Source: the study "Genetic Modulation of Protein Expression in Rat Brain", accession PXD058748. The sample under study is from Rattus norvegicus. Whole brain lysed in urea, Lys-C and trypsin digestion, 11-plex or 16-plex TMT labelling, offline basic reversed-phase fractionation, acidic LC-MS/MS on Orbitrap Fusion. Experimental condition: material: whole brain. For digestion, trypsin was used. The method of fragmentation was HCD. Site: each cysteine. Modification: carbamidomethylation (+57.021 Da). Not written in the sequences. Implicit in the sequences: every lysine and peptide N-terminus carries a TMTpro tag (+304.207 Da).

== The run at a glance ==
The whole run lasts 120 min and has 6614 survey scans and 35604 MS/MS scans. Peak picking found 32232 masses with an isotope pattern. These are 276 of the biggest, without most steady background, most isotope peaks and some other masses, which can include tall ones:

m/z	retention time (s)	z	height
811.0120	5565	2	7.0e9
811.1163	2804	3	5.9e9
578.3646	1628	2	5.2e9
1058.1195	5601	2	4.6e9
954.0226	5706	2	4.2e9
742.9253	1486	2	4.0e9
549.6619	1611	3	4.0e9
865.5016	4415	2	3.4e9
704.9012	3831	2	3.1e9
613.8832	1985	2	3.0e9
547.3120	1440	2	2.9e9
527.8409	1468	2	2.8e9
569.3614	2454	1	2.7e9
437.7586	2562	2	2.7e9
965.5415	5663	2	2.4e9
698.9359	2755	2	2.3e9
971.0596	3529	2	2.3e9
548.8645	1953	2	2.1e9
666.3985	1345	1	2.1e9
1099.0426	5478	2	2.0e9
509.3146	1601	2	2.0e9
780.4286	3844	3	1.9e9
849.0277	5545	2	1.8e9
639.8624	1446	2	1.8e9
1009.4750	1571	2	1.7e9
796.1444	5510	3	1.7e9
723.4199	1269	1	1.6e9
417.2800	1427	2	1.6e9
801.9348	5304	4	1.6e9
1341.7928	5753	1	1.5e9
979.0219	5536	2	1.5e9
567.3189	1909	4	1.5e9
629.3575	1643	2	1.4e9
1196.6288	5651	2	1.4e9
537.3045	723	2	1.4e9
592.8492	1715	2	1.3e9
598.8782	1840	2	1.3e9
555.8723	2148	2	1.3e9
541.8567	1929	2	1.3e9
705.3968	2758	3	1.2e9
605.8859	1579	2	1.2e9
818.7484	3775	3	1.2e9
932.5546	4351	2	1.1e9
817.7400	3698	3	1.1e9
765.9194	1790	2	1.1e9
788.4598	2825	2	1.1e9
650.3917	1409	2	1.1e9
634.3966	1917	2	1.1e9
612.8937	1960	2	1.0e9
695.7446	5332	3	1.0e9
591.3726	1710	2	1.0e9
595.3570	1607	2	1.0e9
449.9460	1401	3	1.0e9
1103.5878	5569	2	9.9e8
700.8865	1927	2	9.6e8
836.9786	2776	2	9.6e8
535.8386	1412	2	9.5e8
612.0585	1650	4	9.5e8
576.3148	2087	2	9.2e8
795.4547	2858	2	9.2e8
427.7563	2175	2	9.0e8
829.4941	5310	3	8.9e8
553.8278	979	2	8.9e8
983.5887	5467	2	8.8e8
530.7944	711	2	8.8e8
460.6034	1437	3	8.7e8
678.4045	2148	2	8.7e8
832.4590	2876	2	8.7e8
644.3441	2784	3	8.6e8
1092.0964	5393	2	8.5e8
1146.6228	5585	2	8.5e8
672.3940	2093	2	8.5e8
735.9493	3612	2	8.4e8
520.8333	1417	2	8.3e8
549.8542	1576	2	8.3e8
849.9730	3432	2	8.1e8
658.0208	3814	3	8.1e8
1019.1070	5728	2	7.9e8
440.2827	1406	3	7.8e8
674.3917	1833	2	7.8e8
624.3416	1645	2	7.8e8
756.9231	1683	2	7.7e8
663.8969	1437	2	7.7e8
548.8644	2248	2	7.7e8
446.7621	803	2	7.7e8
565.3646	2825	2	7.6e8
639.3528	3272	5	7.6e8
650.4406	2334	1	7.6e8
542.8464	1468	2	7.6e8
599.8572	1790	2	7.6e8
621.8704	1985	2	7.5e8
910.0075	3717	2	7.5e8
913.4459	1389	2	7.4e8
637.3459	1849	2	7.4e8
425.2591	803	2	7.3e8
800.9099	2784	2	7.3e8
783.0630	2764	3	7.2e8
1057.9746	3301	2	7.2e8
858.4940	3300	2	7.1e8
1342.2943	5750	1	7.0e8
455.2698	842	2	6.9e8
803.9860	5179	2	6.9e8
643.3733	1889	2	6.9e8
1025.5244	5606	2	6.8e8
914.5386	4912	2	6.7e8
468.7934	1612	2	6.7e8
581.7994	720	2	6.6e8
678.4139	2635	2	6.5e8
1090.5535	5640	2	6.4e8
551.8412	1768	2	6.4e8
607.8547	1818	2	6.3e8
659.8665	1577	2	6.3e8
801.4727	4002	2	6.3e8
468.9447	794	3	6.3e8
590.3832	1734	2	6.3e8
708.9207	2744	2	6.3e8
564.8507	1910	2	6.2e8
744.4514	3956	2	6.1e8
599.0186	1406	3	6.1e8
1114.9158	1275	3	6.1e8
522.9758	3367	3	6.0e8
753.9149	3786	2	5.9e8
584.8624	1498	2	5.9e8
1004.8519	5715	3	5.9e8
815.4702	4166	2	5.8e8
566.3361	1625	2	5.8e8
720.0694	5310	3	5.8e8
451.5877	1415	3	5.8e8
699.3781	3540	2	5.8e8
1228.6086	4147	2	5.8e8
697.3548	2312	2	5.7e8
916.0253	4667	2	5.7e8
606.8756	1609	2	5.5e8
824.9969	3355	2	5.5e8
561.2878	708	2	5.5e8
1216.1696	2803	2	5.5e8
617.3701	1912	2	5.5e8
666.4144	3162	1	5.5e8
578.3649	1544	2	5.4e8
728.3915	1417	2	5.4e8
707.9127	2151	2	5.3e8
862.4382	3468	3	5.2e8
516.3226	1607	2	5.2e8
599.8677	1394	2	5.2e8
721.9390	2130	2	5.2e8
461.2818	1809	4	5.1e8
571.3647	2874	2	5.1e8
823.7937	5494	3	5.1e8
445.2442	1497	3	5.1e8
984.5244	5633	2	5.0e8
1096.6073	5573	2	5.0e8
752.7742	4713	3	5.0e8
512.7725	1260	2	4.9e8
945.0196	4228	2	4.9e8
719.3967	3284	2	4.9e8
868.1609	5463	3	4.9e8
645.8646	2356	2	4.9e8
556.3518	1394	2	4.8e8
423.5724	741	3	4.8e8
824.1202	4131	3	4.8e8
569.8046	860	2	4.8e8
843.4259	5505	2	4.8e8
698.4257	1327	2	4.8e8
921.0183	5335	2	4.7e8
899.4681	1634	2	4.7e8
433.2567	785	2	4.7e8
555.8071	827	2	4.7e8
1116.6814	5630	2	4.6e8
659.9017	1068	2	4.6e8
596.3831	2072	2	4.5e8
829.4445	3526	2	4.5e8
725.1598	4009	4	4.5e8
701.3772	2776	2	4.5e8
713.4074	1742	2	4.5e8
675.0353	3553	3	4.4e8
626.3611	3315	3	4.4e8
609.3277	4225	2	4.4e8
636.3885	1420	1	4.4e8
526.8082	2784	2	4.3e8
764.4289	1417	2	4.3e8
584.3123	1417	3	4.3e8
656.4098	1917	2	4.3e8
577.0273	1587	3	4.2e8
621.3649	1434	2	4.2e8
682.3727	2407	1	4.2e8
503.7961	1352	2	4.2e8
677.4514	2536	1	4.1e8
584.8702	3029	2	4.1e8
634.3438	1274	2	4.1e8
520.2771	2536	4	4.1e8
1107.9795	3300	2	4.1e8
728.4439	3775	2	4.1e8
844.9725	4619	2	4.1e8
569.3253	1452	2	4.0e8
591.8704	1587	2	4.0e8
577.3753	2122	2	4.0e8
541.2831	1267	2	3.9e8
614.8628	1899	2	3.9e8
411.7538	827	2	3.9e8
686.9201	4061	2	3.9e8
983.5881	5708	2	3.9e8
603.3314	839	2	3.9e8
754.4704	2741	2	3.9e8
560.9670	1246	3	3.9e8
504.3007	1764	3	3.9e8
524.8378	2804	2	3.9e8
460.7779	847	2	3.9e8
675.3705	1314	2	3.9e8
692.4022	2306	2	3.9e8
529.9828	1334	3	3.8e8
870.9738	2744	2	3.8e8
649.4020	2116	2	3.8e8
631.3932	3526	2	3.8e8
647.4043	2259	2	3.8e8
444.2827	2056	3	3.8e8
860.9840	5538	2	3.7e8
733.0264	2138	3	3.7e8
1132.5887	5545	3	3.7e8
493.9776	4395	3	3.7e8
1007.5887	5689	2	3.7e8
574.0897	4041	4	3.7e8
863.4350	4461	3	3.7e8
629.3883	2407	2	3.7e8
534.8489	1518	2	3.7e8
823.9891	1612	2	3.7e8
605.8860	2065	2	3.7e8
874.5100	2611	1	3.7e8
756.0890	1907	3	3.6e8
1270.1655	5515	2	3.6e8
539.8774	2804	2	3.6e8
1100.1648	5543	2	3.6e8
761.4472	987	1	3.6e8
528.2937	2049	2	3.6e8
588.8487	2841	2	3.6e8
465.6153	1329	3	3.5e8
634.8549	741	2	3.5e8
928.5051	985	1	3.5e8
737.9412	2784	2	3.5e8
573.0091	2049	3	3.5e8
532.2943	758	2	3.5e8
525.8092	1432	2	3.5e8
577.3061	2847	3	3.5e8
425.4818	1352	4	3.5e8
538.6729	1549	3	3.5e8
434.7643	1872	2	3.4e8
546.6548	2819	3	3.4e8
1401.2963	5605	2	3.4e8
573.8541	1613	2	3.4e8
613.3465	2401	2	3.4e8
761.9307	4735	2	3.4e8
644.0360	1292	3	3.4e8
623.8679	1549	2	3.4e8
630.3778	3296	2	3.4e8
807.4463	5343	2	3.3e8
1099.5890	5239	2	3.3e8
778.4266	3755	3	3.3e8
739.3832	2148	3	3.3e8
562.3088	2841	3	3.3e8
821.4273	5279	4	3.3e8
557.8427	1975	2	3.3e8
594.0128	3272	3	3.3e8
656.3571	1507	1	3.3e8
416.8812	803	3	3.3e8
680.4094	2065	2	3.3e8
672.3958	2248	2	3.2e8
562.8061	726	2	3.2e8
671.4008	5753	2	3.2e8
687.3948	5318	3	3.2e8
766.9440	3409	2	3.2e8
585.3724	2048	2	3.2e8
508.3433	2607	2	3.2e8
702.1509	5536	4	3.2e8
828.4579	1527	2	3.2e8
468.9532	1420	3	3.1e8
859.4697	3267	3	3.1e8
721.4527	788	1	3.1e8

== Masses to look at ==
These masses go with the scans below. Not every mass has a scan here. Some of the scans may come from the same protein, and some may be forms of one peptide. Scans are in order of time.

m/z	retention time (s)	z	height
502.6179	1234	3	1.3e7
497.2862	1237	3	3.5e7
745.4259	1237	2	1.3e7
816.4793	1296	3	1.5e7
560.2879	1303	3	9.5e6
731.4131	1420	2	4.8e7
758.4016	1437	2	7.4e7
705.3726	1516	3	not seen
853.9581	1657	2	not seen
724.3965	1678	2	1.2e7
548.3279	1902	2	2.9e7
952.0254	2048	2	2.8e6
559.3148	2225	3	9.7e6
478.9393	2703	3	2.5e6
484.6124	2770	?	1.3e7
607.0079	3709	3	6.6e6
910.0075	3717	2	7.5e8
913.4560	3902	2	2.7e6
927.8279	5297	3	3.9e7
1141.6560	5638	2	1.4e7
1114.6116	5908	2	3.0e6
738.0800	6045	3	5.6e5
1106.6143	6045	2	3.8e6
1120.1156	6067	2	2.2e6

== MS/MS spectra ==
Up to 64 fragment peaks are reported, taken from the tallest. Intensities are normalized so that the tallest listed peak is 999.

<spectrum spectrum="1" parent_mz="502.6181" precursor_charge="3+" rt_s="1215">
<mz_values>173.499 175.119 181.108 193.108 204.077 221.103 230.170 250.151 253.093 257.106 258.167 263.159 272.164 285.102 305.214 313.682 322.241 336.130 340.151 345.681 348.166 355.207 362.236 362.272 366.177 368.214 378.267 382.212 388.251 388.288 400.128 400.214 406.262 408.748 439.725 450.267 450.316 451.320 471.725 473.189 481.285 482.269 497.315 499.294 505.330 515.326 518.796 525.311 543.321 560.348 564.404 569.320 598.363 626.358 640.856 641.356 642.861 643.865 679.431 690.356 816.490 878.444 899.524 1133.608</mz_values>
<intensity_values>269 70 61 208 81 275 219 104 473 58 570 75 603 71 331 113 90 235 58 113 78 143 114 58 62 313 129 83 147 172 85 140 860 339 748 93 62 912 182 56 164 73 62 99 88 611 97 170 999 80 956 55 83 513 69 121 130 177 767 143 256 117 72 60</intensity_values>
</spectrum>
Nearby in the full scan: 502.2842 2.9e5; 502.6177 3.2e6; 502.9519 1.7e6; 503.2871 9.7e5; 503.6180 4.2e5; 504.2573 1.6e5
What it could be:
- THM[Oxidation]HDLK - 99%
Protein: Septin-5 (Septin5, Q9JJM9)
Fragment assignments: 253.093 internal HD, 257.106 internal HM[Oxidation]-CO, 263.159 b2-H2O^2, 272.164 b2^2, 285.102 internal HM[Oxidation], 305.214 intact tag, 345.681 b3^2, 366.177 internal HDL, 378.267 a1, 400.128 internal M[Oxidation]HD, 406.262 b1, 408.748 y4^2, 450.267 y5-CH4SO^2, 451.320 y1, 471.725 b5^2, 481.285 parent-CH4SO^3, 482.269 y5^2, 515.326 a2, 525.311 b2-H2O, 543.321 b2, 564.404 y2, 626.358 b3-CH4SO, 679.431 y3, 690.356 b3, 816.490 y4, 878.444 b5-CH4SO, 899.524 y5-CH4SO

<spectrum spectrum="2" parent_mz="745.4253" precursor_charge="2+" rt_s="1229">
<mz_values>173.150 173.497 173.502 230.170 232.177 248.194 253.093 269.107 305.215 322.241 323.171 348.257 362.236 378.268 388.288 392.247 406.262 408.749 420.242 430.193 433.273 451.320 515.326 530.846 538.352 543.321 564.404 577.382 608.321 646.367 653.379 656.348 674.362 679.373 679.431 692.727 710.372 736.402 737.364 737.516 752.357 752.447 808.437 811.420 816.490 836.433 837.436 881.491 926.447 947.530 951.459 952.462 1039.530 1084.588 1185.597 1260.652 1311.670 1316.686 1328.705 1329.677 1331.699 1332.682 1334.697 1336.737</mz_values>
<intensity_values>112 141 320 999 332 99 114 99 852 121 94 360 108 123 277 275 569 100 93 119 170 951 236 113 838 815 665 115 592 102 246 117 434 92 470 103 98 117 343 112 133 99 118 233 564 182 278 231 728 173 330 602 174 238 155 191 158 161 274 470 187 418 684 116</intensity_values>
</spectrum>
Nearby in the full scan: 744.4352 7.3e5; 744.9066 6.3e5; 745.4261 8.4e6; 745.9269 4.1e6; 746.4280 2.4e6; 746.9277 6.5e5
Relative to scan 1, this peptide measures about 16.00 Da lighter. Recurring here: that scan's b1, b2, y1, y2, y3, y4 and y4^2. Shifted by that mass: that scan's b3 to 674.362.
What it could be:
- THMHDLK - 99%
Protein: Septin-5 (Septin5, Q9JJM9)
Fragment assignments: 305.215 intact tag, 378.268 a1, 406.262 b1, 408.749 y4^2, 451.320 y1, 515.326 a2, 543.321 b2, 564.404 y2, 646.367 a3, 656.348 b3-H2O, 674.362 b3, 679.431 y3, 811.420 b4, 816.490 y4, 926.447 b5, 947.530 y5, 1039.530 b6, 1084.588 y6
Probably mixed in: STDEVDSK/2 at m/z 744.91, with 538.352 y2, 608.321 b3, 653.379 y3, 737.364 b4, 752.447 y4, 836.433 b5, 881.491 y5, 951.459 b6

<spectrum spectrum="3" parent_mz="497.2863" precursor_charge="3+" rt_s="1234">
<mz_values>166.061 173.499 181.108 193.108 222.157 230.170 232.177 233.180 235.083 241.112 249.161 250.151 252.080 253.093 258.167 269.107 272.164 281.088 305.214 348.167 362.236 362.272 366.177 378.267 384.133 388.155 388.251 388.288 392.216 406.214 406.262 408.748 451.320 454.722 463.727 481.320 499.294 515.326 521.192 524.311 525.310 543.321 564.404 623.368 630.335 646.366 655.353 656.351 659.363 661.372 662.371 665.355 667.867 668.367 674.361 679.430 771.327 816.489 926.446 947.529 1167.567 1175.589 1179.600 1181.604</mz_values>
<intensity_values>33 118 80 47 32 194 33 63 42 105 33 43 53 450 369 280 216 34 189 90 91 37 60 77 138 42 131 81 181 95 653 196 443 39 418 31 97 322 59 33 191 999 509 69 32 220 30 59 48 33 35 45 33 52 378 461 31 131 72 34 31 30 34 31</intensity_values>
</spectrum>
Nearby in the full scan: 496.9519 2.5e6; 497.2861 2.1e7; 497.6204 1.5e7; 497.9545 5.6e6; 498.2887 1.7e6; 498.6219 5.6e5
Same neutral mass as scan 2, at another charge and at about the same time. The peaks in common include scan 2's b3, b5, y1, y2, y3, y4, y4^2 and y5.
What it could be:
- THMHDLK - 99%
Protein: Septin-5 (Septin5, Q9JJM9)
Fragment assignments: 241.112 internal HM-CO, 253.093 internal HD, 269.107 internal HM, 272.164 b2^2, 305.214 intact tag, 366.177 internal HDL, 378.267 a1, 384.133 internal MHD, 406.214 b4^2, 406.262 b1, 408.748 y4^2, 451.320 y1, 454.722 b5-H2O^2, 463.727 b5^2, 515.326 a2, 521.192 internal HMHD, 525.310 b2-H2O, 543.321 b2, 564.404 y2, 646.366 a3, 656.351 b3-H2O, 674.361 b3, 679.430 y3, 816.489 y4, 926.446 b5, 947.529 y5

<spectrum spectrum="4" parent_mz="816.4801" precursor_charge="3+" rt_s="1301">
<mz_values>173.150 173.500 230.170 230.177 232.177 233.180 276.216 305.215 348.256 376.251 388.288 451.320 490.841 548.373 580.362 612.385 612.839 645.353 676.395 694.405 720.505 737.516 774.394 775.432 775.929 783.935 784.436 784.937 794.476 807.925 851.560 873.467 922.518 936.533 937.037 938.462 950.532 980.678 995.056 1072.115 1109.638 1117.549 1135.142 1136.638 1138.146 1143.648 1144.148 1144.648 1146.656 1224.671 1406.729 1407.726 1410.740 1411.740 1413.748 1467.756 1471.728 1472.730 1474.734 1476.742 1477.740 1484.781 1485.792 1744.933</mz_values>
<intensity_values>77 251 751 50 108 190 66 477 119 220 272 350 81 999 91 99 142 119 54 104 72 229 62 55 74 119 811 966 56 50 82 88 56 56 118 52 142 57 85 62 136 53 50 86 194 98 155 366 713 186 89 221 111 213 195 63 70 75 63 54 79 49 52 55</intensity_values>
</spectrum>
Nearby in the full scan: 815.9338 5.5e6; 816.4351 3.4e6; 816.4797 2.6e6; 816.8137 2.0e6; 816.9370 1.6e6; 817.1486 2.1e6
What it could be:
- KNEEDENKPK - 99%
Protein: SBF1/SBF2 domain-containing protein (6430548M08Rikl, A6IZL7)
Fragment assignments: 305.215 intact tag, 451.320 y1, 490.841 y3^2, 548.373 y2, 612.385 y5^2, 612.839 b5^2, 676.395 internal ENK, 737.516 b1, 851.560 b2, 950.532 b8^2, 980.678 y3, 1109.638 b4, 1224.671 b5, 1467.756 b7

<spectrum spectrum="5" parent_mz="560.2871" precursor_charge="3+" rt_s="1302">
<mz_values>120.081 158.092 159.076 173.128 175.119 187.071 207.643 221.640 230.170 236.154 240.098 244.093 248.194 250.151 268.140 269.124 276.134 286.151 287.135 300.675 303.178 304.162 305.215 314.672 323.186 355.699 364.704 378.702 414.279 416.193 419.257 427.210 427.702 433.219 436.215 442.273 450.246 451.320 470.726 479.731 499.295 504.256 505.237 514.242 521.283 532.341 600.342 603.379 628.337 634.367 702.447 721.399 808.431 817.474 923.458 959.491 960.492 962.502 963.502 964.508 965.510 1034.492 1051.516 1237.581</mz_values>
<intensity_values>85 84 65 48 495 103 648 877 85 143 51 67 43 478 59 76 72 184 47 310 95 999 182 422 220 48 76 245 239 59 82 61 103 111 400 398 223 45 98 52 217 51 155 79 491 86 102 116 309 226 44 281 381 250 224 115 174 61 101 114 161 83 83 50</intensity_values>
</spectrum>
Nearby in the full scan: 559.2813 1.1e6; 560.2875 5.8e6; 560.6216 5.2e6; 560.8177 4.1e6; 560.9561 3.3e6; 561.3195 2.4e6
What it could be:
- HGEQDSSLAFQR - 99%
Protein: Secretion regulating guanine nucleotide exchange factor (Sergef, A0A8I6AL11)
Fragment assignments: 120.081 F immonium, 158.092 y1-NH3, 159.076 internal GE-CO, 175.119 y1, 187.071 internal GE, 221.640 b1^2, 244.093 internal QD, 250.151 b2^2, 276.134 internal FQ, 286.151 y2-NH3, 303.178 y2, 305.215 intact tag, 314.672 b3^2, 378.702 b4^2, 414.279 a1, 427.210 b5-H2O^2, 427.702 b5-NH3^2, 433.219 y3-NH3, 436.215 b5^2, 442.273 b1, 450.246 y3, 470.726 b6-H2O^2, 479.731 b6^2, 499.295 b2, 504.256 y4-NH3, 514.242 b7-H2O^2, 521.283 y4, 600.342 a3, 628.337 b3, 634.367 y5, 721.399 y6, 808.431 y7, 923.458 y8, 1034.492 y9-NH3, 1051.516 y9, 1237.581 y11

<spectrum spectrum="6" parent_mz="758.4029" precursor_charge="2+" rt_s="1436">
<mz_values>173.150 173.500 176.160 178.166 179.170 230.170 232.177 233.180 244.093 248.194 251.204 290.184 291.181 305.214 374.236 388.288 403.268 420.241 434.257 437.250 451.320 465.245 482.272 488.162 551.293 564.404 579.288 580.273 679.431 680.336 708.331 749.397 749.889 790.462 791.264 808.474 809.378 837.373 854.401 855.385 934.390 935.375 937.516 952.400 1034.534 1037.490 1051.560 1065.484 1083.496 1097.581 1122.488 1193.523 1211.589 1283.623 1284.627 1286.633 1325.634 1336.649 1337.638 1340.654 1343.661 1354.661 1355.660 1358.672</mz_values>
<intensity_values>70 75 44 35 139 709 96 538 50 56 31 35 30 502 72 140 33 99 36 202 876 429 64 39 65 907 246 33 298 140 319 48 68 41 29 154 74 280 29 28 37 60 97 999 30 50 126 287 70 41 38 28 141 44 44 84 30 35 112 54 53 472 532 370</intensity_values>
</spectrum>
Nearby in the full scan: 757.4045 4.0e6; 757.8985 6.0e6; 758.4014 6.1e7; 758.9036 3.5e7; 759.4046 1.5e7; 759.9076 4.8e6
What it could be:
- CNEEDLK - 99%
Protein: Toll-interacting protein (Tollip, A2RUW1)
Fragment assignments: 244.093 internal NE, 305.214 intact tag, 437.250 a1, 451.320 y1, 465.245 b1, 488.162 internal NEED, 551.293 a2, 564.404 y2, 579.288 b2, 679.431 y3, 680.336 a3, 708.331 b3, 749.397 parent-H2O^2, 749.889 parent-NH3^2, 790.462 y4-H2O, 808.474 y4, 809.378 a4, 837.373 b4, 934.390 b5-H2O, 935.375 b5-NH3, 937.516 y5, 952.400 b5, 1034.534 y6-NH3, 1037.490 a6, 1051.560 y6, 1065.484 b6

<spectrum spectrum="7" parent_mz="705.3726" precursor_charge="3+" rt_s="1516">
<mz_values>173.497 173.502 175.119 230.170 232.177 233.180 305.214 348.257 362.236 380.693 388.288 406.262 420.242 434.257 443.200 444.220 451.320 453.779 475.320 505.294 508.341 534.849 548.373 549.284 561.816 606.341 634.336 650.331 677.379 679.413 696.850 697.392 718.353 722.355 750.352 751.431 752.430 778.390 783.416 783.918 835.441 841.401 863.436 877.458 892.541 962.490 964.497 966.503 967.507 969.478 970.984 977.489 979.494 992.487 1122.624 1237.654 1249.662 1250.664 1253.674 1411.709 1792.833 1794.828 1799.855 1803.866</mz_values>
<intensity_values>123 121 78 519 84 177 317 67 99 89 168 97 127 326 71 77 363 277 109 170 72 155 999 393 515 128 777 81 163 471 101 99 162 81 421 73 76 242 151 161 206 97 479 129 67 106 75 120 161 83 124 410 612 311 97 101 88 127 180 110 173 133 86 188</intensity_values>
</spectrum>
What it could be:
- EDTQVDSEARPMK - 99%
Protein: Neural cell adhesion molecule L1 (L1cam, Q05695)
Fragment assignments: 305.214 intact tag, 406.262 a1, 434.257 b1, 444.220 internal SEAR, 451.320 y1, 453.779 y5^2, 549.284 b2, 561.816 y7^2, 650.331 b3, 679.413 y3, 718.353 b10^2, 778.390 b4, 783.416 y11^2, 783.918 y11^2+i, 877.458 b5, 992.487 b6, 1122.624 y7, 1237.654 y8

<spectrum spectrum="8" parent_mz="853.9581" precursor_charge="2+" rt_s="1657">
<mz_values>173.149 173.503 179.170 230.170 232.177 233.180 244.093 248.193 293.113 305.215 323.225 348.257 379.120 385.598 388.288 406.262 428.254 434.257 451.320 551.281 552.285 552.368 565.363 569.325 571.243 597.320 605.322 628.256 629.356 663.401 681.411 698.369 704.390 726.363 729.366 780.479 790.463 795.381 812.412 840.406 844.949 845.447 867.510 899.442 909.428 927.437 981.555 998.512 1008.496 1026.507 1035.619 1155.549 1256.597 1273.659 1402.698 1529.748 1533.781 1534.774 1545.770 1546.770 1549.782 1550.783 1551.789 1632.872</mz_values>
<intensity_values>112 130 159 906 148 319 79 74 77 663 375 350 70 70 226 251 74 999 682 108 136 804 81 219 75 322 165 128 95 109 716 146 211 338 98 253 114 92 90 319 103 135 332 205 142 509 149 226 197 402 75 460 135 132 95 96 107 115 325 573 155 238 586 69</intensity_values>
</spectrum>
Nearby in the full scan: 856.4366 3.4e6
What it could be:
- EYENSVETK - 99%
Protein: S-phase cyclin A-associated protein in the ER (Scaper, A0ABK0M1U7)
Fragment assignments: 244.093 internal EN, 293.113 internal YE, 305.215 intact tag, 406.262 a1, 434.257 b1, 451.320 y1, 552.368 y2, 569.325 a2, 597.320 b2, 663.401 y3-H2O, 681.411 y3, 698.369 a3, 726.363 b3, 780.479 y4, 812.412 a4, 840.406 b4, 844.949 parent-H2O^2, 845.447 parent-NH3^2, 867.510 y5, 899.442 a5, 909.428 b5-H2O, 927.437 b5, 981.555 y6, 998.512 a6, 1008.496 b6-H2O, 1026.507 b6, 1155.549 b7, 1256.597 b8, 1273.659 y8

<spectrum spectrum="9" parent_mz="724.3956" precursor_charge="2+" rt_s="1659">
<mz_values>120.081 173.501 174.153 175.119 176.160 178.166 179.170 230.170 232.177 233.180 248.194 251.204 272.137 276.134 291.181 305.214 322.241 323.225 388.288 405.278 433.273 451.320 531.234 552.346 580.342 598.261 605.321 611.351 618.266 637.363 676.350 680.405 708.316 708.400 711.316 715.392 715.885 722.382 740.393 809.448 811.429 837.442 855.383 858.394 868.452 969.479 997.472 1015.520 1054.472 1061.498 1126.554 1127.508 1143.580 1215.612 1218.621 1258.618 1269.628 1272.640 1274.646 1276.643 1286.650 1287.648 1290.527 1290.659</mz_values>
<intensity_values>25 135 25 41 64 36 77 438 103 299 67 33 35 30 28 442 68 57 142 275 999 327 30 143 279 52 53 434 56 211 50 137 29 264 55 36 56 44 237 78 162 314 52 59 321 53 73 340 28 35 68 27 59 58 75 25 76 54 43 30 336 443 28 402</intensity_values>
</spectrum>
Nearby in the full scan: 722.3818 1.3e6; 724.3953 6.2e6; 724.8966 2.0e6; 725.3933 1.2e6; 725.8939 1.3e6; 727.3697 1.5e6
What it could be:
- QFGAECK - 99%
Protein: Pleiotrophin (Ptn, P63090)
Fragment assignments: 120.081 F immonium, 276.134 internal FGA, 305.214 intact tag, 405.278 a1, 433.273 b1, 451.320 y1, 552.346 a2, 580.342 b2, 611.351 y2, 637.363 b3, 680.405 a4, 708.400 b4, 715.392 parent-H2O^2, 715.885 parent-NH3^2, 722.382 y3-H2O, 740.393 y3, 809.448 a5, 811.429 y4, 837.442 b5, 868.452 y5, 969.479 a6, 997.472 b6, 1015.520 y6

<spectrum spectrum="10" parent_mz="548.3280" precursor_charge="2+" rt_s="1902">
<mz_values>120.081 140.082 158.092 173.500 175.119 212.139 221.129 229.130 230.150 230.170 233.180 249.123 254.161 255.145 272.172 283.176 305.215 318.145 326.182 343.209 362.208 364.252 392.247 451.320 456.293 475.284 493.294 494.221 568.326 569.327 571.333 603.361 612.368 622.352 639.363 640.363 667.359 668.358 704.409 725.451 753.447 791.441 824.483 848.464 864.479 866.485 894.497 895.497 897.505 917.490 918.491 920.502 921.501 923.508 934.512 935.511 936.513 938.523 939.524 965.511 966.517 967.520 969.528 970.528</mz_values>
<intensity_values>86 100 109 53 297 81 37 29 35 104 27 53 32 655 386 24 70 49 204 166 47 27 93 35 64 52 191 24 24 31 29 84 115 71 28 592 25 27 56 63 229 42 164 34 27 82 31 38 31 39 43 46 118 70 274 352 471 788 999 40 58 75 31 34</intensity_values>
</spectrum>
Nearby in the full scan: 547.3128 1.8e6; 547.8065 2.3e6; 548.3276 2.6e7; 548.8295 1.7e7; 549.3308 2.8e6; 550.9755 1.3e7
What it could be:
- STFIAPR - 99%
Protein: Cerebellin-1 (Cbln1, P63182)
Fragment assignments: 120.081 F immonium, 158.092 y1-NH3, 175.119 y1, 221.129 internal TF-CO, 249.123 internal TF, 254.161 y2-H2O, 255.145 y2-NH3, 272.172 y2, 305.215 intact tag, 326.182 y3-NH3, 343.209 y3, 362.208 internal TFI, 364.252 a1, 392.247 b1, 456.293 y4, 475.284 b2-H2O, 493.294 b2, 603.361 y5, 612.368 a3, 622.352 b3-H2O, 640.363 b3, 704.409 y6, 725.451 a4, 753.447 b4, 824.483 b5

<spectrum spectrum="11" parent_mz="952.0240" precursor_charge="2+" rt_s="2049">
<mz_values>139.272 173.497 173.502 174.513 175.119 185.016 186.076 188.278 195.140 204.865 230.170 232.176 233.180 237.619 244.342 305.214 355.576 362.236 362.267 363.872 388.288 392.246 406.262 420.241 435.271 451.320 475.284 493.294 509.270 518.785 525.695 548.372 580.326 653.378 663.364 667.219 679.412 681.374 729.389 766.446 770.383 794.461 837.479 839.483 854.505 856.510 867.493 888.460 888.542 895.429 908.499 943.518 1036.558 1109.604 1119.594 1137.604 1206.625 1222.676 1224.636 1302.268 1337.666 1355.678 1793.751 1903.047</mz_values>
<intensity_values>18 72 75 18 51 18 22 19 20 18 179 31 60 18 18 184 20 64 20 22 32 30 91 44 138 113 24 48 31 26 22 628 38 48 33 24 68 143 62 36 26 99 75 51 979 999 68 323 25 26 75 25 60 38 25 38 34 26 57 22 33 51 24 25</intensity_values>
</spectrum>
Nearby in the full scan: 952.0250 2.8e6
What it could be:
- TSSTINQTSMPK - 99%
Protein: RCG45278, isoform CRA_a (Jcad, A6K9F8)
Fragment assignments: 305.214 intact tag, 406.262 b1, 451.320 y1, 475.284 b2-H2O, 493.294 b2, 548.372 y2, 580.326 b3, 653.378 a4, 663.364 b4-H2O, 679.412 y3, 681.374 b4, 766.446 y4, 794.461 b5, 867.493 y5, 908.499 b6, 943.518 parent-NH3^2, 1036.558 b7, 1109.604 y7, 1119.594 b8-H2O, 1137.604 b8, 1206.625 b9-H2O, 1222.676 y8, 1224.636 b9, 1337.666 b10-H2O, 1355.678 b10, 1903.047 parent

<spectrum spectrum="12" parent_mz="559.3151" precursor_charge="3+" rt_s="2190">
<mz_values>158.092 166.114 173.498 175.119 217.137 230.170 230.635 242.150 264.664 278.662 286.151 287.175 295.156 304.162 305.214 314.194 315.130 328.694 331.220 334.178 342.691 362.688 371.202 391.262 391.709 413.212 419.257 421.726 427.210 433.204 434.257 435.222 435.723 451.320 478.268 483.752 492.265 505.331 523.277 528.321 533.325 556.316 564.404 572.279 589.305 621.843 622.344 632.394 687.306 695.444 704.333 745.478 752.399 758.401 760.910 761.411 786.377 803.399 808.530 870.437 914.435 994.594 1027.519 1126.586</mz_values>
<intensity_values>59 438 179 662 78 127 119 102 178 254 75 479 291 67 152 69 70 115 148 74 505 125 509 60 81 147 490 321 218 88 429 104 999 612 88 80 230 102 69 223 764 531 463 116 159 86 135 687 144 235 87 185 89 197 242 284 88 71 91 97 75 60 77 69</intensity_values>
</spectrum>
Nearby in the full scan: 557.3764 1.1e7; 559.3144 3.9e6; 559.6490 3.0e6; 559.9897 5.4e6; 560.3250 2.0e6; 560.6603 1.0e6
What it could be:
- EVVLQVDEERR - 99%
Protein: Myosin heavy chain 14 (Myh14, A0A8I6A9A3)
Fragment assignments: 158.092 y1-NH3, 166.114 y2^2, 175.119 y1, 230.635 y3^2, 286.151 y4-H2O^2, 295.156 y4^2, 305.214 intact tag, 314.194 y2-NH3, 331.220 y2, 434.257 b1, 505.331 a2, 533.325 b2, 572.279 y4-NH3, 589.305 y4, 621.843 y10^2, 632.394 b3, 687.306 y5-NH3, 704.333 y5, 745.478 b4, 786.377 y6-NH3, 803.399 y6, 914.435 y7-NH3, 1027.519 y8-NH3, 1126.586 y9-NH3

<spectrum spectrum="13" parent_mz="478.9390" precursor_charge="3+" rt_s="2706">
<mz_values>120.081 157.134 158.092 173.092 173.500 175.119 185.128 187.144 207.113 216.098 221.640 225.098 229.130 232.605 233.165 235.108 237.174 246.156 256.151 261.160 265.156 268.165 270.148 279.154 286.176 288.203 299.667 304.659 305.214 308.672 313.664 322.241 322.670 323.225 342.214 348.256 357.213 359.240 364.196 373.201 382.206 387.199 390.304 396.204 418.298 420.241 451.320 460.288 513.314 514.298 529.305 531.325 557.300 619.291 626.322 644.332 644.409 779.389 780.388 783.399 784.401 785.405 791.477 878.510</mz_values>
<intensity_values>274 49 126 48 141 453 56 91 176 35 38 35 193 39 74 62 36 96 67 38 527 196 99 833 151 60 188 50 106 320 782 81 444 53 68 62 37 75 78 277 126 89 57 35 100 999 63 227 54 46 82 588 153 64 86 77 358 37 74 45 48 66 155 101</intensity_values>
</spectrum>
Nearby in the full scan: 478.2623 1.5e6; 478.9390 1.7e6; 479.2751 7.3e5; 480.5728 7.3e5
What it could be:
- DHSFIATIAR - 99%
Protein: Leucine-rich repeat transmembrane neuronal protein 4 (Lrrtm4, B4F7C5)
Fragment assignments: 120.081 F immonium, 157.134 internal IA-CO, 158.092 y1-NH3, 173.092 internal AT, 175.119 y1, 185.128 internal IA, 207.113 internal SF-CO, 221.640 y4-H2O^2, 225.098 internal HS, 229.130 y2-NH3, 233.165 internal FI-CO, 235.108 internal SF, 246.156 y2, 261.160 internal FI, 268.165 internal IAT-H2O, 270.148 b2-H2O^2, 279.154 b2^2, 286.176 internal IAT, 305.214 intact tag, 313.664 b3-H2O^2, 322.670 b3^2, 342.214 y3-NH3, 357.213 internal ATIA, 359.240 y3, 387.199 b4-H2O^2, 396.204 b4^2, 420.241 b1, 460.288 y4, 513.314 y5-H2O, 514.298 y5-NH3, 529.305 a2, 531.325 y5, 557.300 b2, 626.322 b3-H2O, 644.332 b3, 644.409 y6, 791.477 y7, 878.510 y8

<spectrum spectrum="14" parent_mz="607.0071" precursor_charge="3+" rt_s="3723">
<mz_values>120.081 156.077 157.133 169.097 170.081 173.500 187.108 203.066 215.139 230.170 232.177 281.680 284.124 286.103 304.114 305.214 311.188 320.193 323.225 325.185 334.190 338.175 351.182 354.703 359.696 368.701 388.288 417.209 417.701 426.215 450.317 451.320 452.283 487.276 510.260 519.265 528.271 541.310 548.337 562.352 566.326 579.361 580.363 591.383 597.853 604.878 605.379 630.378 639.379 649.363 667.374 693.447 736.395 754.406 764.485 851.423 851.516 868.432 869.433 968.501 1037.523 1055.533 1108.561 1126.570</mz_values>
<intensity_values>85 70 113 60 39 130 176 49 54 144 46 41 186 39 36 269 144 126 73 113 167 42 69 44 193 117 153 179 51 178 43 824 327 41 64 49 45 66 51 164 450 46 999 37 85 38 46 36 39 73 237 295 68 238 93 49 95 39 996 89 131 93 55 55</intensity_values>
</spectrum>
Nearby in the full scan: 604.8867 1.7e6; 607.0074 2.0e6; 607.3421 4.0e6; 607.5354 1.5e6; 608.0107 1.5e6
What it could be:
- FNTSDVSAIEK - 99%
Protein: Hexokinase-1 (Hk1, P05708)
Fragment assignments: 120.081 F immonium, 169.097 internal VS-H2O, 187.108 internal VS, 203.066 internal SD, 281.680 y2-H2O^2, 286.103 internal TSD-H2O, 304.114 internal TSD, 305.214 intact tag, 451.320 y1, 452.283 b1, 562.352 y2-H2O, 566.326 b2, 580.363 y2, 639.379 a3, 649.363 b3-H2O, 667.374 b3, 693.447 y3, 736.395 b4-H2O, 754.406 b4, 764.485 y4, 851.423 b5-H2O, 851.516 y5, 869.433 b5, 968.501 b6, 1037.523 b7-H2O, 1055.533 b7, 1108.561 b8-H2O, 1126.570 b8

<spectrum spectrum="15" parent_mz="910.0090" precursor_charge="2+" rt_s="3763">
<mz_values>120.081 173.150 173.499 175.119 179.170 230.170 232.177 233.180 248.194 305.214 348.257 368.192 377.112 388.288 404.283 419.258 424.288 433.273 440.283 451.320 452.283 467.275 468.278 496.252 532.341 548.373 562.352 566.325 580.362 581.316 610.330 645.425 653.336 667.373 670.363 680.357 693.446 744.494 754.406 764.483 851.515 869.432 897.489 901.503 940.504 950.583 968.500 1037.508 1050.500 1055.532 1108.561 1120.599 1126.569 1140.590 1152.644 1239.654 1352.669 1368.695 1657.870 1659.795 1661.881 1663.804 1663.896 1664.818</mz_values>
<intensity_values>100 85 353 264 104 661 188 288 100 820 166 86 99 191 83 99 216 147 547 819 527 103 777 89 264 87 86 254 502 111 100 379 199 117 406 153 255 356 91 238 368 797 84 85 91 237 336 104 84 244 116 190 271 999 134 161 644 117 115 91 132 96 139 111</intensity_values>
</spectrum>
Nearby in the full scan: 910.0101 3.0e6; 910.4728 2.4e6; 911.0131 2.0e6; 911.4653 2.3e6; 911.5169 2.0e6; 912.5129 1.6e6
The same neutral mass as scan 14, at another charge. The peaks in common include that scan's b6, b7, b8, y1, y2, y3, y4 and y5.
What it could be:
- FNTSDVSAIEK - 99%
Protein: Hexokinase-1 (Hk1, P05708)
Fragment assignments: 120.081 F immonium, 305.214 intact tag, 424.288 a1, 451.320 y1, 452.283 b1, 562.352 y2-H2O, 566.325 b2, 580.362 y2, 667.373 b3, 693.446 y3, 754.406 b4, 764.483 y4, 851.515 y5, 869.432 b5, 901.503 parent-NH3^2, 940.504 a6, 950.583 y6, 968.500 b6, 1055.532 b7, 1108.561 b8-H2O, 1126.569 b8, 1152.644 y8, 1239.654 b9, 1368.695 b10

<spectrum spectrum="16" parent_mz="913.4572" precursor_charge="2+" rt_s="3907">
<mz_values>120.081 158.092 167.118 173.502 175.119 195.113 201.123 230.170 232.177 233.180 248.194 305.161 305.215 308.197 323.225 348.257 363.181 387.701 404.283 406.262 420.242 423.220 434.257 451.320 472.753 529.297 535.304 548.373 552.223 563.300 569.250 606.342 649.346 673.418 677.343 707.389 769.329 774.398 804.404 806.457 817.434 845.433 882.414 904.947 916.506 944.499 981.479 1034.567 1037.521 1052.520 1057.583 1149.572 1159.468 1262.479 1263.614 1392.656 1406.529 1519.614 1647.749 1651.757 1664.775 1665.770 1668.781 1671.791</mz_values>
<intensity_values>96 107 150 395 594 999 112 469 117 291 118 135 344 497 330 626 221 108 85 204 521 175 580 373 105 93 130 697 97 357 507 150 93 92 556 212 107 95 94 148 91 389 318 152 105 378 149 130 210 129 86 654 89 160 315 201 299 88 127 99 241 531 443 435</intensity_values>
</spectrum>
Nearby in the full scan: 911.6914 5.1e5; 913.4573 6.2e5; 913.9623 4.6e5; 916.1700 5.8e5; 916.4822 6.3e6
What it could be:
- EENPAVLAESCFR - 99%
Protein: EFR3 homolog A (Efr3a, A0ABK0LXL3)
Fragment assignments: 120.081 F immonium, 158.092 y1-NH3, 175.119 y1, 305.161 y2-NH3, 305.215 intact tag, 406.262 a1, 434.257 b1, 535.304 a2, 552.223 y4-NH3, 563.300 b2, 569.250 y4, 649.346 a3, 677.343 b3, 769.329 y6, 774.398 b4, 817.434 a5, 845.433 b5, 882.414 y7, 904.947 parent-NH3^2, 916.506 a6, 944.499 b6, 981.479 y8, 1052.520 y9, 1057.583 b7, 1149.572 y10, 1263.614 y11, 1392.656 y12

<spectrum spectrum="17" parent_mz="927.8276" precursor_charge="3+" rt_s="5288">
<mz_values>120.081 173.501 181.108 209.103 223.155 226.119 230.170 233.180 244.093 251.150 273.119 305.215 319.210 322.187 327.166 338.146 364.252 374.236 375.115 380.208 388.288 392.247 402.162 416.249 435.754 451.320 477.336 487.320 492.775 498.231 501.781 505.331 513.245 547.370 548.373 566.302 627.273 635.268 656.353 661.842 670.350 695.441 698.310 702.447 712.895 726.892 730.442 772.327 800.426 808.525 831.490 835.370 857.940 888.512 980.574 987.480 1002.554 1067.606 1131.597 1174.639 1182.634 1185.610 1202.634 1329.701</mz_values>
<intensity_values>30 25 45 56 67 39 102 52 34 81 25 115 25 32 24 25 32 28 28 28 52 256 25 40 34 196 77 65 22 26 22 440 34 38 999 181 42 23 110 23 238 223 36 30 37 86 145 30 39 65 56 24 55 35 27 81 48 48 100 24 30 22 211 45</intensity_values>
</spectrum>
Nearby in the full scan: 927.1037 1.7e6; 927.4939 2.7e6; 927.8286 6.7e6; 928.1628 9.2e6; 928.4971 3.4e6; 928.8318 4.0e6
What it could be:
- SLPQTGNEAHLFDSGDIFPK - 99%
Protein: WASH complex subunit 2 (Washc2, Q80X08)
Fragment assignments: 120.081 F immonium, 181.108 internal AH-CO, 209.103 internal AH, 223.155 internal HL-CO, 226.119 internal PQ, 244.093 internal NE, 251.150 internal HL, 273.119 internal TGN, 305.215 intact tag, 322.187 internal AHL, 327.166 internal PQT, 338.146 internal EAH, 364.252 a1, 375.115 internal DSGD, 392.247 b1, 402.162 internal TGNE, 451.320 y1, 477.336 a2, 487.320 b2-H2O, 498.231 internal PQTGN, 505.331 b2, 513.245 internal HLFD, 548.373 y2, 627.273 internal PQTGNE, 656.353 y9-H2O^2, 661.842 b10-NH3^2, 670.350 b10^2, 695.441 y3, 702.447 a4, 712.895 y10-H2O^2, 726.892 b11^2, 730.442 b4, 800.426 b12^2, 808.525 y4, 831.490 b5, 857.940 b13^2, 888.512 b6, 980.574 y6, 987.480 b16^2, 1002.554 b7, 1067.606 y7, 1131.597 b8, 1174.639 a9, 1182.634 y8, 1185.610 b9-NH3, 1202.634 b9, 1329.701 y9

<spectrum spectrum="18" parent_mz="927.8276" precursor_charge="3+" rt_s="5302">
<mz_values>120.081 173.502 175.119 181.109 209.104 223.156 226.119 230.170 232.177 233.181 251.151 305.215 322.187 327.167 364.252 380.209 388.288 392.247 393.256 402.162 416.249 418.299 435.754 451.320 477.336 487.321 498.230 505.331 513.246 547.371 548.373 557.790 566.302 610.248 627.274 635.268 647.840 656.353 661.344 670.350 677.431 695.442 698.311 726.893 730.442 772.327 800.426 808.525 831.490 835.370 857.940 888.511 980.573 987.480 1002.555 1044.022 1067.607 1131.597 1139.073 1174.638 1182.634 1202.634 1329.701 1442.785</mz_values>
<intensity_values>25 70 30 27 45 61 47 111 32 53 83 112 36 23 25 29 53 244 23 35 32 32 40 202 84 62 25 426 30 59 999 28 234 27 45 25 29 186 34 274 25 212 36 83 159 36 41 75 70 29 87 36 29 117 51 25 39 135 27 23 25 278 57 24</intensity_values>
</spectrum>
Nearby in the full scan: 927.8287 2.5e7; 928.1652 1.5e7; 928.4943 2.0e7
The same precursor as scan 17 and at about the same time. Recurring here: that scan's y1, y2, y3, y4, y6, y7, y8 and y9.
What it could be:
- SLPQTGNEAHLFDSGDIFPK - 99%
Protein: WASH complex subunit 2 (Washc2, Q80X08)
Fragment assignments: 120.081 F immonium, 181.109 internal AH-CO, 209.104 internal AH, 223.156 internal HL-CO, 226.119 internal PQ, 251.151 internal HL, 305.215 intact tag, 322.187 internal AHL, 327.167 internal PQT, 364.252 a1, 392.247 b1, 402.162 internal TGNE, 451.320 y1, 477.336 a2, 487.321 b2-H2O, 498.230 internal PQTGN, 505.331 b2, 513.246 internal HLFD, 548.373 y2, 627.274 internal PQTGNE, 656.353 y9-H2O^2, 661.344 b10-H2O^2, 670.350 b10^2, 677.431 y3-H2O, 695.442 y3, 726.893 b11^2, 730.442 b4, 800.426 b12^2, 808.525 y4, 831.490 b5, 857.940 b13^2, 888.511 b6, 980.573 y6, 987.480 b16^2, 1002.555 b7, 1044.022 b17^2, 1067.607 y7, 1131.597 b8, 1139.073 y18^2, 1174.638 a9, 1182.634 y8, 1202.634 b9, 1329.701 y9, 1442.785 y10

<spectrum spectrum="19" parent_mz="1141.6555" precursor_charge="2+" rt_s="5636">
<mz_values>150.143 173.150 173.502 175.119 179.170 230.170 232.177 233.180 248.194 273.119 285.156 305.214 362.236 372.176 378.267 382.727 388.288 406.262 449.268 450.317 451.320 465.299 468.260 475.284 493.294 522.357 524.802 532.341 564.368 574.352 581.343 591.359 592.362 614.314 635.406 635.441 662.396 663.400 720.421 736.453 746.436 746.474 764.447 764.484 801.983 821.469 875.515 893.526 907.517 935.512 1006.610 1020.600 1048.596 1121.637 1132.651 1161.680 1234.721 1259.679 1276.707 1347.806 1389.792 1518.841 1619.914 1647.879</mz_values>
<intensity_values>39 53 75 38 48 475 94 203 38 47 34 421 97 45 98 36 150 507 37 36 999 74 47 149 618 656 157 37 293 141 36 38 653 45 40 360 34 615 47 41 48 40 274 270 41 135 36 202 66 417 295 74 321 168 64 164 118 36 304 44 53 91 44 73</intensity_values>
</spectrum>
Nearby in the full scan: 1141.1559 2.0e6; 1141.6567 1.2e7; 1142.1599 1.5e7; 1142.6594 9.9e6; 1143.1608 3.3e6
What it could be:
- TSVATGNLLDLEELAK - 99%
Protein: Low density lipoprotein receptor adapter protein 1 (Ldlrap1, D3ZAR1)
Fragment assignments: 273.119 internal TGN, 285.156 internal GNL, 305.214 intact tag, 372.176 internal LEE, 378.267 a1, 406.262 b1, 451.320 y1, 465.299 a2, 475.284 b2-H2O, 493.294 b2, 522.357 y2, 564.368 a3, 574.352 b3-H2O, 592.362 b3, 635.406 a4, 635.441 y3, 663.400 b4, 736.453 a5, 746.436 b5-H2O, 746.474 y4-H2O, 764.447 b5, 764.484 y4, 821.469 b6, 875.515 y5-H2O, 893.526 y5, 907.517 a7, 935.512 b7, 1006.610 y6, 1020.600 a8, 1048.596 b8, 1121.637 y7, 1132.651 parent-H2O^2, 1161.680 b9, 1234.721 y8, 1259.679 b10-NH3, 1276.707 b10, 1347.806 y9, 1389.792 b11, 1518.841 b12, 1619.914 y12, 1647.879 b13

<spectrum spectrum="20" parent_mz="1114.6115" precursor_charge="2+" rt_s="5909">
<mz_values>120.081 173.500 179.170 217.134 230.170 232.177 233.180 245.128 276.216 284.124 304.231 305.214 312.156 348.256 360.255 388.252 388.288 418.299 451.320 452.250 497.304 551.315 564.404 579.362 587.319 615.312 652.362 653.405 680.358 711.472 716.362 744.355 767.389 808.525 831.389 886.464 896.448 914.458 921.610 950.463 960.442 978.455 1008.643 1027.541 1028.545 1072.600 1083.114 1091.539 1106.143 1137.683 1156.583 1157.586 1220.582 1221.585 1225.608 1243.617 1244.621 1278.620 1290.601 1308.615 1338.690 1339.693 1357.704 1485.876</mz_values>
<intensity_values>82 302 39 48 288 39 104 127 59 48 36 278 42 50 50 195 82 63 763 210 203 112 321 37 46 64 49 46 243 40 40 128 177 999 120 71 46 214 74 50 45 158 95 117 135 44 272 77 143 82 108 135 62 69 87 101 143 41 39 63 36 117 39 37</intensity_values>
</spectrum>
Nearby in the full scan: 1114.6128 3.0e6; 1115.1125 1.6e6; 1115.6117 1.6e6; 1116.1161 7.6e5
What it could be:
- M[Oxidation]YESFIESLPFLK - 99%
Protein: cAMP-dependent protein kinase type II-beta regulatory subunit (Prkar2b, P12369)
Fragment assignments: 120.081 F immonium, 217.134 internal PF-CO, 245.128 internal PF, 305.214 intact tag, 451.320 y1, 452.250 b1, 551.315 b2-CH4SO, 564.404 y2, 587.319 a2, 615.312 b2, 680.358 b3-CH4SO, 711.472 y3, 716.362 a3, 744.355 b3, 767.389 b4-CH4SO, 808.525 y4, 831.389 b4, 914.458 b5-CH4SO, 921.610 y5, 950.463 a5, 960.442 b5-H2O, 978.455 b5, 1008.643 y6, 1027.541 b6-CH4SO, 1028.545 b6-CH4SO+i, 1091.539 b6, 1137.683 y7, 1156.583 b7-CH4SO, 1157.586 b7-CH4SO+i, 1220.582 b7, 1221.585 b7+i, 1243.617 b8-CH4SO, 1244.621 b8-CH4SO+i

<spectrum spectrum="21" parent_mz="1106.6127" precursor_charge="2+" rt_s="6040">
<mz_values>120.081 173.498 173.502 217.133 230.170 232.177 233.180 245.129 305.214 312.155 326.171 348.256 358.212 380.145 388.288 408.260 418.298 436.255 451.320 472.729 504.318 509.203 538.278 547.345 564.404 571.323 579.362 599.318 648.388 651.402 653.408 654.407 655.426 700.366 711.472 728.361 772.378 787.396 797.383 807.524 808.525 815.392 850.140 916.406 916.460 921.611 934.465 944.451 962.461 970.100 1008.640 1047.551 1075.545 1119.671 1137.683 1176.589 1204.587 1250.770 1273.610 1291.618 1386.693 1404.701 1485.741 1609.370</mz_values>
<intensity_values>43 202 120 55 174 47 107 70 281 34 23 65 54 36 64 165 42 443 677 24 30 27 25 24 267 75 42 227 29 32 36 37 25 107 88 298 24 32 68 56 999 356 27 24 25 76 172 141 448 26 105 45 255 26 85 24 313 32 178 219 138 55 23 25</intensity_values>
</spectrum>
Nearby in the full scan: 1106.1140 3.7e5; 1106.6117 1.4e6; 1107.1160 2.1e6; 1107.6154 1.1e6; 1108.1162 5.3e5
Compared with scan 20, the neutral mass is about 16.00 Da lighter. Shared peaks include scan 20's y1, y2, y3, y4, y5, y6 and y7. Moved by the same mass: that scan's b1 to 436.255, b2 to 599.318, b3 to 728.361, b4 to 815.392, b5 to 962.461.
What it could be:
- MYESFIESLPFLK - 99%
Protein: cAMP-dependent protein kinase type II-beta regulatory subunit (Prkar2b, P12369)
Fragment assignments: 120.081 F immonium, 217.133 internal PF-CO, 245.129 internal PF, 305.214 intact tag, 358.212 internal LPF, 380.145 internal YES, 408.260 a1, 436.255 b1, 451.320 y1, 564.404 y2, 571.323 a2, 599.318 b2, 700.366 a3, 711.472 y3, 728.361 b3, 787.396 a4, 797.383 b4-H2O, 808.525 y4, 815.392 b4, 921.611 y5, 934.465 a5, 944.451 b5-H2O, 962.461 b5, 1008.640 y6, 1047.551 a6, 1075.545 b6, 1119.671 y7-H2O, 1137.683 y7, 1176.589 a7, 1204.587 b7, 1250.770 y8, 1273.610 b8-H2O, 1291.618 b8, 1386.693 b9-H2O, 1404.701 b9

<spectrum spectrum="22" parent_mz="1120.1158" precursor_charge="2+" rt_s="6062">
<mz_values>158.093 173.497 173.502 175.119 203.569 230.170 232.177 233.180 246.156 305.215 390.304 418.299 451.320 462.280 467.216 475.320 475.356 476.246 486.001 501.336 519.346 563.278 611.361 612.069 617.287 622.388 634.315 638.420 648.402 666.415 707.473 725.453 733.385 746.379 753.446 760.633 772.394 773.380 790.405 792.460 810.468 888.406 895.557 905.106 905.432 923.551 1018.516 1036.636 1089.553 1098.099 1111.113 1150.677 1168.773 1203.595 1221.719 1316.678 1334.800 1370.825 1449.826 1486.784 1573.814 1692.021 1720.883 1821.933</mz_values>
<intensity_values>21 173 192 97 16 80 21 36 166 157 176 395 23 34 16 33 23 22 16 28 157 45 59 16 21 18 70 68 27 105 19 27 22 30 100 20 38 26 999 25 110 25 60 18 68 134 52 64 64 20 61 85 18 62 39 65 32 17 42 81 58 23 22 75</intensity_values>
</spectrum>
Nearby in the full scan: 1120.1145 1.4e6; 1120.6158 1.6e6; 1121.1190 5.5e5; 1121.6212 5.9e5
What it could be:
- LTFSGLLNALDGVASTEAR - 99%
Protein: Mitochondrial chaperone BCS1 (Bcs1l, A6JVV4)
Fragment assignments: 158.093 y1-NH3, 175.119 y1, 246.156 y2, 305.215 intact tag, 390.304 a1, 418.299 b1, 476.246 y4, 501.336 b2-H2O, 519.346 b2, 563.278 y5, 617.287 y6-NH3, 634.315 y6, 638.420 a3, 648.402 b3-H2O, 666.415 b3, 725.453 a4, 733.385 y7, 753.446 b4, 772.394 y8-H2O, 773.380 y8-NH3, 790.405 y8, 792.460 b5-H2O, 810.468 b5, 888.406 y9-NH3, 895.557 a6, 905.432 y9, 923.551 b6, 1018.516 y10, 1036.636 b7, 1089.553 y11, 1111.113 parent-H2O^2, 1150.677 b8, 1203.595 y12, 1221.719 b9, 1316.678 y13, 1334.800 b10, 1449.826 b11, 1486.784 y15, 1573.814 y16, 1720.883 y17, 1821.933 y18

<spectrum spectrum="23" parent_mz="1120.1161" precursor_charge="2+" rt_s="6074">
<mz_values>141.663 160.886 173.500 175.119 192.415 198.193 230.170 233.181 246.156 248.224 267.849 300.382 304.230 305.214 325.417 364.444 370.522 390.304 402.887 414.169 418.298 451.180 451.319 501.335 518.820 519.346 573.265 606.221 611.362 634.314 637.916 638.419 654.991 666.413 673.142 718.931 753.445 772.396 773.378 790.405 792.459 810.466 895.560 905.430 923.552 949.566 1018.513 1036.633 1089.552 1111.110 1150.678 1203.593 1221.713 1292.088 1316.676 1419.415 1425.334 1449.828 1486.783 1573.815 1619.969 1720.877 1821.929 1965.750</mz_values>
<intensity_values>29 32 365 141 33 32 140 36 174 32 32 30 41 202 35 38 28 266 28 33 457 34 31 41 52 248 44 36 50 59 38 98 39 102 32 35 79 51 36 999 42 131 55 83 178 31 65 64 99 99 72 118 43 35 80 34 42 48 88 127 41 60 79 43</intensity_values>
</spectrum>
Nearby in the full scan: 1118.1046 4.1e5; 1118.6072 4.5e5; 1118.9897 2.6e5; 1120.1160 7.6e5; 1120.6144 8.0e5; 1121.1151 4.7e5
Same precursor as scan 22 and at about the same time. Recurring here: scan 22's y10, y11, y12, y13, y15, y16, y17 and y18.
What it could be:
- LTFSGLLNALDGVASTEAR - 99%
Protein: Mitochondrial chaperone BCS1 (Bcs1l, A6JVV4)
Fragment assignments: 175.119 y1, 246.156 y2, 305.214 intact tag, 390.304 a1, 418.298 b1, 501.335 b2-H2O, 519.346 b2, 634.314 y6, 638.419 a3, 666.413 b3, 753.445 b4, 772.396 y8-H2O, 773.378 y8-NH3, 790.405 y8, 792.459 b5-H2O, 810.466 b5, 895.560 a6, 905.430 y9, 923.552 b6, 1018.513 y10, 1036.633 b7, 1089.552 y11, 1111.110 parent-H2O^2, 1150.678 b8, 1203.593 y12, 1221.713 b9, 1316.676 y13, 1449.828 b11, 1486.783 y15, 1573.815 y16, 1720.877 y17, 1821.929 y18

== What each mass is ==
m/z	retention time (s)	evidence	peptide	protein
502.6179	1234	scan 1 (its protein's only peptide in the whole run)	THM[Oxidation]HDLK	Septin5 (rests on one peptide)
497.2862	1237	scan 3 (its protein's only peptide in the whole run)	THMHDLK	Septin5 (rests on one peptide)
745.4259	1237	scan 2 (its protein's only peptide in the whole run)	THMHDLK	Septin5 (rests on one peptide)
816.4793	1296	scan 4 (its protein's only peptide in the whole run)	KNEEDENKPK	SBF1/SBF2 domain-containing protein (A6IZL7) (rests on one peptide)
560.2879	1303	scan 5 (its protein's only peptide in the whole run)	HGEQDSSLAFQR	Sergef (rests on one peptide)
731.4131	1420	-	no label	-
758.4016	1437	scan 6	CNEEDLK	Tollip
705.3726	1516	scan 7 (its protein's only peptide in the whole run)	EDTQVDSEARPMK	L1cam (rests on one peptide)
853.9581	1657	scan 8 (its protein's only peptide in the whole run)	EYENSVETK	Scaper (rests on one peptide)
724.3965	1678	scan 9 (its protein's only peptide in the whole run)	QFGAECK	Ptn (rests on one peptide)
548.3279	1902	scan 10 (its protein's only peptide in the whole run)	STFIAPR	Cbln1 (rests on one peptide)
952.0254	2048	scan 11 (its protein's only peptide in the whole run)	TSSTINQTSMPK	Jcad (rests on one peptide)
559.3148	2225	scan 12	EVVLQVDEERR	Myh14
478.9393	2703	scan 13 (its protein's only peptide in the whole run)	DHSFIATIAR	Lrrtm4 (rests on one peptide)
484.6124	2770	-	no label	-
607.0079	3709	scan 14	FNTSDVSAIEK	Hk1
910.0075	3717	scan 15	FNTSDVSAIEK	Hk1
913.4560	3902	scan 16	EENPAVLAESCFR	Efr3a
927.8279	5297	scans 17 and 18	SLPQTGNEAHLFDSGDIFPK	Washc2
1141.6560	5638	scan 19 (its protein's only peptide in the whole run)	TSVATGNLLDLEELAK	Ldlrap1 (rests on one peptide)
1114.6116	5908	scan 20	M[Oxidation]YESFIESLPFLK	Prkar2b
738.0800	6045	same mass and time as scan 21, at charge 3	MYESFIESLPFLK	Prkar2b
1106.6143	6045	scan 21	MYESFIESLPFLK	Prkar2b
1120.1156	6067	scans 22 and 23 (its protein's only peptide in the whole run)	LTFSGLLNALDGVASTEAR	Bcs1l (rests on one peptide)